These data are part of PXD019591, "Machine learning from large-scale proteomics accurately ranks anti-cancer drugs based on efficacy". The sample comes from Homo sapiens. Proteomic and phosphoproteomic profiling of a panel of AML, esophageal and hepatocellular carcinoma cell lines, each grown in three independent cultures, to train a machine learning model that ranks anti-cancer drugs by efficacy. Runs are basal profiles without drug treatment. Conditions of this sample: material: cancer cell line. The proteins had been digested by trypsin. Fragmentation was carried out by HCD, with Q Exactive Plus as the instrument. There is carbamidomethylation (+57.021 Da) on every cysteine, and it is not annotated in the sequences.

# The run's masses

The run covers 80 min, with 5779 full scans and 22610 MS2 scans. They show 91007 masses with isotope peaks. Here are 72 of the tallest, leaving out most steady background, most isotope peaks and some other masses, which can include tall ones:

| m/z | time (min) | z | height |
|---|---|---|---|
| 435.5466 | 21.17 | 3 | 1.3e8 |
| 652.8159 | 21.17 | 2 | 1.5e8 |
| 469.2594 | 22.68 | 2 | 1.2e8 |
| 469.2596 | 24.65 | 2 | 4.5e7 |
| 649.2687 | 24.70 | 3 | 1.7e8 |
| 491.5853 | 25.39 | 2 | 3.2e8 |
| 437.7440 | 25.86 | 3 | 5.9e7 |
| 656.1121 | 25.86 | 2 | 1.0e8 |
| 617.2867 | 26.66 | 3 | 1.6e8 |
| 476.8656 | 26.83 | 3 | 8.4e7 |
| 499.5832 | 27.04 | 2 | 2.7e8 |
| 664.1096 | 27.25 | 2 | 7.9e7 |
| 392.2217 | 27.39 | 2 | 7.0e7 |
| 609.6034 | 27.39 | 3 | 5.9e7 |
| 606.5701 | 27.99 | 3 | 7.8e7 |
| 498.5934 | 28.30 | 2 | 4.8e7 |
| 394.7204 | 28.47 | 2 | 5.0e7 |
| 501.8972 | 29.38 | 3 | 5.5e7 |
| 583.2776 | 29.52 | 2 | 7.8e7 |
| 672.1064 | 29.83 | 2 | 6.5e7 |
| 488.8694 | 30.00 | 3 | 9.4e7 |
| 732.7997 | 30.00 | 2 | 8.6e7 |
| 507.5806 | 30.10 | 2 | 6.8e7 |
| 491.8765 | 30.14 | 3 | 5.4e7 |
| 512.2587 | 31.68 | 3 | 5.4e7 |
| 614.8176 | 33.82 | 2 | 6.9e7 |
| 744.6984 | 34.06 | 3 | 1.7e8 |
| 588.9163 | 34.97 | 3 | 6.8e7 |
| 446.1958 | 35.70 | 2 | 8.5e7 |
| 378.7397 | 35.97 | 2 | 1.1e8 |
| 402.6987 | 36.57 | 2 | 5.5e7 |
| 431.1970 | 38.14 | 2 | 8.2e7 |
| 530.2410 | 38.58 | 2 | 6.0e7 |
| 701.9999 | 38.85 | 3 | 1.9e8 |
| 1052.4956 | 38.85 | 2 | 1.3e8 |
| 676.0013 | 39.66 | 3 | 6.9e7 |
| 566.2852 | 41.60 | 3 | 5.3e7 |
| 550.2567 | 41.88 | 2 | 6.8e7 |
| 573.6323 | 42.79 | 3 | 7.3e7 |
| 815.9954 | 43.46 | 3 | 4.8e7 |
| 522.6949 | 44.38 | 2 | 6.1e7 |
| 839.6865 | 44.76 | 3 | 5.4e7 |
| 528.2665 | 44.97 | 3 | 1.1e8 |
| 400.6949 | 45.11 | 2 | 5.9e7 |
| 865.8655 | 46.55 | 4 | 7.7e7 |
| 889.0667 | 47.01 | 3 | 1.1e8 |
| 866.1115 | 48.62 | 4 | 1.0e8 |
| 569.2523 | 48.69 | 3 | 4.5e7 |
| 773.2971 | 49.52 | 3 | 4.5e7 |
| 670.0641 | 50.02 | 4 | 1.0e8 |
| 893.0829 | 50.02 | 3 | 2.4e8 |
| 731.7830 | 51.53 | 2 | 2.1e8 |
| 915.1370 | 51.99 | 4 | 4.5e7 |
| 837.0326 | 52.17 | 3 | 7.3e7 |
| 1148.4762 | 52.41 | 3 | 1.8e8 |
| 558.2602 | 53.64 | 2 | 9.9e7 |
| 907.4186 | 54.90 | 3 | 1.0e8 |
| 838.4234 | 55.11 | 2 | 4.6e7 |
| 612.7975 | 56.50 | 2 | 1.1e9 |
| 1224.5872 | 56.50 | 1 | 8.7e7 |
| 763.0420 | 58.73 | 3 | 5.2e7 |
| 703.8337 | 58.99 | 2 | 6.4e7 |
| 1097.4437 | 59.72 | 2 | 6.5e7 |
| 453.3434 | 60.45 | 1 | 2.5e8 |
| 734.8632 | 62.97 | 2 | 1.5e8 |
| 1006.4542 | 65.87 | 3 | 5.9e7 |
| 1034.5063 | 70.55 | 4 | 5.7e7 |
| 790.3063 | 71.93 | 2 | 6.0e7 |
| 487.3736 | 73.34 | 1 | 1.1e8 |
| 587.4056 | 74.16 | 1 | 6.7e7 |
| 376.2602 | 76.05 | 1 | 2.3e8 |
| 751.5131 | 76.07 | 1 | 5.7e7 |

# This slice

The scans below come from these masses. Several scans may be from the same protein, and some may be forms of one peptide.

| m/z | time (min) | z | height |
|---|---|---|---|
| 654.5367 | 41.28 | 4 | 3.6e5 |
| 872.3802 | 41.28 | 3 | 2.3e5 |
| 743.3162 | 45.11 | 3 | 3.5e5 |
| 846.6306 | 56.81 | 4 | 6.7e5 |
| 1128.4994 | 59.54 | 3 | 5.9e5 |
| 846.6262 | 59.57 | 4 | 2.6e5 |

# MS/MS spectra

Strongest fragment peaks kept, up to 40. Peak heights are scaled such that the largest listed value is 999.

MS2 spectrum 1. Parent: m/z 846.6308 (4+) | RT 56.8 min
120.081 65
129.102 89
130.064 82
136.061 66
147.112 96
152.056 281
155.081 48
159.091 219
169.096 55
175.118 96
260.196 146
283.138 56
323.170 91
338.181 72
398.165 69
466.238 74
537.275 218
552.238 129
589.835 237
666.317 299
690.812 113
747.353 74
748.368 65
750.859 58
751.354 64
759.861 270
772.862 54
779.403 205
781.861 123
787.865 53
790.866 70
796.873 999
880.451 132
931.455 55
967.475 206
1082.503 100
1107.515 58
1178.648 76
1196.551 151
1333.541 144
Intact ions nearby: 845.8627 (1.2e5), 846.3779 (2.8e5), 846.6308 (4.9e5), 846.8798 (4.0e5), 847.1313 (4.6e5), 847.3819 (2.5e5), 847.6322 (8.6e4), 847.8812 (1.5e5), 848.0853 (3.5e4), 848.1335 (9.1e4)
Fragment matches: y1 +R = 175.118, y2 +Y = 338.181, y3 +Q = 466.238, y4 +A = 537.275, y5 +E = 666.317, y6 +L = 779.403, y7 +T = 880.451, y8 +S = 967.475, y9 +D = 1082.503, y10 +N = 1196.551, y14++ = 759.861, y14-H2O++ = 750.859, y14-NH3++ = 751.354, b13-H3PO4++ = 690.812, b14-H3PO4++ = 747.353, b15-H3PO4++ = 790.866, int(PG) = 155.081, int(PA) = 169.096, int(PAN) = 283.138, int(PGPA) = 323.170, int(PAND) = 398.165, int(PGPAND) = 552.238, Imm-W = 159.091
Proposed peptide: SPTTS(ph)PIYHNGQDLSWPGPANDSTLEAQYR with an M+1 precursor [tentative, 40%]; alternatively S(ph)PTTSPIYHNGQDLSWPGPANDSTLEAQYR with an M+1 precursor [tentative, 40%]
The site of the modification is ambiguous.
From: Docking protein 3 (DOK3, Q7L591), if the peptide is right

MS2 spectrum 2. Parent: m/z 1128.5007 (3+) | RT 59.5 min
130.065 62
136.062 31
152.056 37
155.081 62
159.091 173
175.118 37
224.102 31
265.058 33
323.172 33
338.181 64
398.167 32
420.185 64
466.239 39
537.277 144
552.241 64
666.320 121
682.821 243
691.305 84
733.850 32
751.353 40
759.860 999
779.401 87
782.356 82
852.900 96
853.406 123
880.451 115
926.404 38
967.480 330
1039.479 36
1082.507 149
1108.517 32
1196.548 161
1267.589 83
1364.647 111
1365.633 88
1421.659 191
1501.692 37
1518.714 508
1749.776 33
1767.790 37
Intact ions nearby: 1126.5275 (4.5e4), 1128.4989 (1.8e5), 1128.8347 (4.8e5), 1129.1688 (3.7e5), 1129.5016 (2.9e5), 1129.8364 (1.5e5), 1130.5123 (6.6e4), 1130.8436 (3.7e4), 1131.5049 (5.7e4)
Fragment matches: y1 +R = 175.118, y2 +Y = 338.181, y3 +Q = 466.239, y4 +A = 537.277, y5 +E = 666.320, y6 +L = 779.401, y7 +T = 880.451, y8 +S = 967.480, y9 +D = 1082.507, y10 +N = 1196.548, y11 +A = 1267.589, y12 +P = 1364.647, y12++ = 682.821, y13 +G = 1421.659, y14 +P = 1518.714, y14++ = 759.860, y15++ +W = 852.900, y14-NH3 = 1501.692, y14-NH3++ = 751.353, b13-H2O++ = 691.305, b16-H3PO4 = 1767.790, int(PG) = 155.081, int(PGPA) = 323.172, int(PAND) = 398.167, int(PGPAND) = 552.241, Imm-W = 159.091, y15++ isotope = 853.406
Proposed peptide: SPTTSPIYHN(deam)GQDLS(ph)WPGPANDSTLEAQYR [tentative, 55%]; alternatively S(ph)PTTSPIYHNGQDLSWPGPANDSTLEAQYR with an M+1 precursor [speculative, 20%]; alternatively SPTTS(ph)PIYHNGQDLSWPGPANDSTLEAQYR with an M+1 precursor [speculative, 10%]
From: Docking protein 3 (DOK3, Q7L591)

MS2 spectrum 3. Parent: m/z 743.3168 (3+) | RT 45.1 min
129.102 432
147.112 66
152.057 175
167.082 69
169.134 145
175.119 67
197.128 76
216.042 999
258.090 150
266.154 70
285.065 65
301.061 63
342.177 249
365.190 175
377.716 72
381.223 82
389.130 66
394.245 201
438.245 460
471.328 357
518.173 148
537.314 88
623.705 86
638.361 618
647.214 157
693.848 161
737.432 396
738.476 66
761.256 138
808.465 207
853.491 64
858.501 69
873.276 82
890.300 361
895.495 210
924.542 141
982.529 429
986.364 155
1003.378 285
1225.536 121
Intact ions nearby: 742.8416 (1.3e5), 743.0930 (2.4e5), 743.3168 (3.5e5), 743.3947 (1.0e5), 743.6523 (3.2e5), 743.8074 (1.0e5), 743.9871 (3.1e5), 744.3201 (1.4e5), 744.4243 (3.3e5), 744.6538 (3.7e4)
Fragment matches: y1 +K = 147.112, y3 +PH = 381.223, y4 +G = 438.245, y5 +V = 537.314, y6 +T = 638.361, y7 +V = 737.432, y8 +A = 808.465, y9 +S = 895.495, y10 +S = 982.529, b2 +PC = 258.090, b3 +M = 389.130, b4 +E = 518.173, b5 +E = 647.214, b6 +N = 761.256, b7 +E = 890.300, b8 +L = 1003.378, y1-H2O = 129.102, b7-NH3 = 873.276, b8-NH3 = 986.364, Imm-Y(ph) = 216.042
Proposed peptide: PCMEENELY(ph)SSAVTVGPHK [good, 95%]
From: Docking protein 2 (DOK2, O60496)

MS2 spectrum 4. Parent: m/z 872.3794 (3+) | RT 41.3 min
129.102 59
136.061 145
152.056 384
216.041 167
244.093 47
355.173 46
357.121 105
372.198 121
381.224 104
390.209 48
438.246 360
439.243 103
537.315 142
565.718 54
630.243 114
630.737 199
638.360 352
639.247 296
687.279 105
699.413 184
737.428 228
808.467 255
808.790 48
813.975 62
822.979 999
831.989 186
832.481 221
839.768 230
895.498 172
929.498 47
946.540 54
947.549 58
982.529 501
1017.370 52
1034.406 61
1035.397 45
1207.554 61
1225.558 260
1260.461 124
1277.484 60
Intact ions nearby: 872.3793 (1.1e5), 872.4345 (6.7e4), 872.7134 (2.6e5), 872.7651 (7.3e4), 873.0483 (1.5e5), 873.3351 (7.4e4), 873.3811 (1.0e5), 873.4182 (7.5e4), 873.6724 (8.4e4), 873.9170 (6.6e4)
Against scan 3, this peptide measures about 387.19 Da heavier. Shared peaks include scan 3's y3, y4, y5, y6, y7, y8, y9 and y10. Shifted by that mass: scan 3's b5 to 1034.406 (b8 here), b7 to 1277.484 (b10 here).
Fragment matches: y3 +PHK = 381.224, y4 +G = 438.246, y5 +V = 537.315, y6 +T = 638.360, y7 +V = 737.428, y8 +A = 808.467, y9 +S = 895.498, y10 +S = 982.529, y11 +Y(ph) = 1225.558, b3 +QSR = 372.198, b8 = 1034.406, b10 +NE = 1277.484, b10++ = 639.247, y1-H2O = 129.102, y9-H2O++ = 439.243, y11-H2O = 1207.554, b3-NH3 = 355.173, b8-NH3 = 1017.370, b9-H2O++ = 565.718, b10-NH3 = 1260.461, b10-H2O++ = 630.243, b10-NH3++ = 630.737, b11-NH3++ = 687.279, b12-NH3++ = 808.790, int(EN) = 244.093, int(LY(ph)) = 357.121, Imm-Y(ph) = 216.041
Proposed peptide: QSRPCM(ox)EENELY(ph)SSAVTVGPHK [fair, 75%]; alternatively QSRPCM(ox)EENELYS(ph)SAVTVGPHK [speculative, 20%]
The site of the modification is ambiguous.
From: Docking protein 2 (DOK2, O60496)

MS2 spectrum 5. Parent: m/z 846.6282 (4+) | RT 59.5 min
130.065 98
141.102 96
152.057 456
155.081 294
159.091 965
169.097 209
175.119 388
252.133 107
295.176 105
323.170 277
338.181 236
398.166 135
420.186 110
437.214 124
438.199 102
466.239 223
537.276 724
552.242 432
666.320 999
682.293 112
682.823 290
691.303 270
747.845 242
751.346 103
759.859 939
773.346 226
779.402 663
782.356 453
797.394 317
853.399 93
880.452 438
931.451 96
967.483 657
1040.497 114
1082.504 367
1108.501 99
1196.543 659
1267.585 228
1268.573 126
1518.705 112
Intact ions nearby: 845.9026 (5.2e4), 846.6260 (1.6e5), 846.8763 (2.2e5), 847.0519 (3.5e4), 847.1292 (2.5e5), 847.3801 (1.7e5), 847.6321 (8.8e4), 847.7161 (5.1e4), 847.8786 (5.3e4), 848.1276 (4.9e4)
Fragment matches: y1 +R = 175.119, y2 +Y = 338.181, y3 +Q = 466.239, y4 +A = 537.276, y5 +E = 666.320, y6 +L = 779.402, y7 +T = 880.452, y8 +S = 967.483, y9 +D = 1082.504, y10 +N = 1196.543, y11 +A = 1267.585, y12++ +P = 682.823, y14 +PG = 1518.705, y14++ = 759.859, b12++ = 682.293, y14-NH3++ = 751.346, int(PA-CO) = 141.102, int(PG) = 155.081, int(PA) = 169.097, int(PGP) = 252.133, int(PGPA) = 323.170, int(PAND) = 398.166, int(PGPAN) = 437.214, int(PGPAND) = 552.242, Imm-W = 159.091
Proposed peptide: S(ph)PTTSPIYHNGQDLSWPGPANDSTLEAQYR with an M+1 precursor [tentative, 40%]; alternatively SPTTS(ph)PIYHNGQDLSWPGPANDSTLEAQYR with an M+1 precursor [speculative, 30%]; alternatively SPTTSPIYHN(deam)GQDLS(ph)WPGPANDSTLEAQYR [speculative, 10%]
From: Docking protein 3 (DOK3, Q7L591), if the peptide is right

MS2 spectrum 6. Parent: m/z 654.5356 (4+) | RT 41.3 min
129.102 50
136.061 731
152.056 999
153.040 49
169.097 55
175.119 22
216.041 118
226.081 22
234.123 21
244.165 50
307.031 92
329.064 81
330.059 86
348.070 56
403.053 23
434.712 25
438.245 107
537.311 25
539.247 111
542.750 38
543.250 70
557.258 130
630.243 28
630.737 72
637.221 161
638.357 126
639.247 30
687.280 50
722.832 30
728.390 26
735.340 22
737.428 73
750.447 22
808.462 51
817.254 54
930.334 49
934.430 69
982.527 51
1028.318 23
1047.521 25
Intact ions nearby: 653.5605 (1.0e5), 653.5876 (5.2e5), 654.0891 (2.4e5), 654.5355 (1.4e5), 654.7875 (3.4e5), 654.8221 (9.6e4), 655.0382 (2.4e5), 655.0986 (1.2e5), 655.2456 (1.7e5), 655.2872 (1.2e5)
Fragment matches: y4 = 438.245, y5 +V = 537.311, y6 +T = 638.357, y7 +V = 737.428, y8 +A = 808.462, y10 +SS = 982.527, b10++ = 639.247, y1-H2O = 129.102, b10-H2O++ = 630.243, b10-NH3++ = 630.737, b11-NH3++ = 687.280, Imm-Y(ph) = 216.041
Proposed peptide: QSRPCM(ox)EENELY(ph)SSAVTVGPHK [tentative, 50%]; alternatively QS(ph)RPCM(ox)EENELYSSAVTVGPHK [speculative, 35%]
The site of the modification is ambiguous.
From: Docking protein 2 (DOK2, O60496), if the peptide is right

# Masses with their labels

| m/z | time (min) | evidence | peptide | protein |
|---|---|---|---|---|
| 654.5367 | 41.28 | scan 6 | QSRPCM(ox)EENELY(ph)SSAVTVGPHK (only a guess) | DOK2, if the peptide is right |
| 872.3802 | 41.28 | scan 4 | QSRPCM(ox)EENELY(ph)SSAVTVGPHK (site uncertain) | DOK2 |
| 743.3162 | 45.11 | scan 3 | PCMEENELY(ph)SSAVTVGPHK | DOK2 |
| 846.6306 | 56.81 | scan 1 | SPTTS(ph)PIYHNGQDLSWPGPANDSTLEAQYR with an M+1 precursor (only a guess) | DOK3, if the peptide is right |
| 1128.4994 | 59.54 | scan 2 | SPTTSPIYHN(deam)GQDLS(ph)WPGPANDSTLEAQYR (modification uncertain) | DOK3 |
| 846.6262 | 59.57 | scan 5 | S(ph)PTTSPIYHNGQDLSWPGPANDSTLEAQYR with an M+1 precursor (only a guess) | DOK3, if the peptide is right |

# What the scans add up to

- Scans 3 and 4: 2 peptides of Docking protein 2 (DOK2, O60496). These scans cover residues 128-149 of its 412 residues. Scan 6 may belong here too.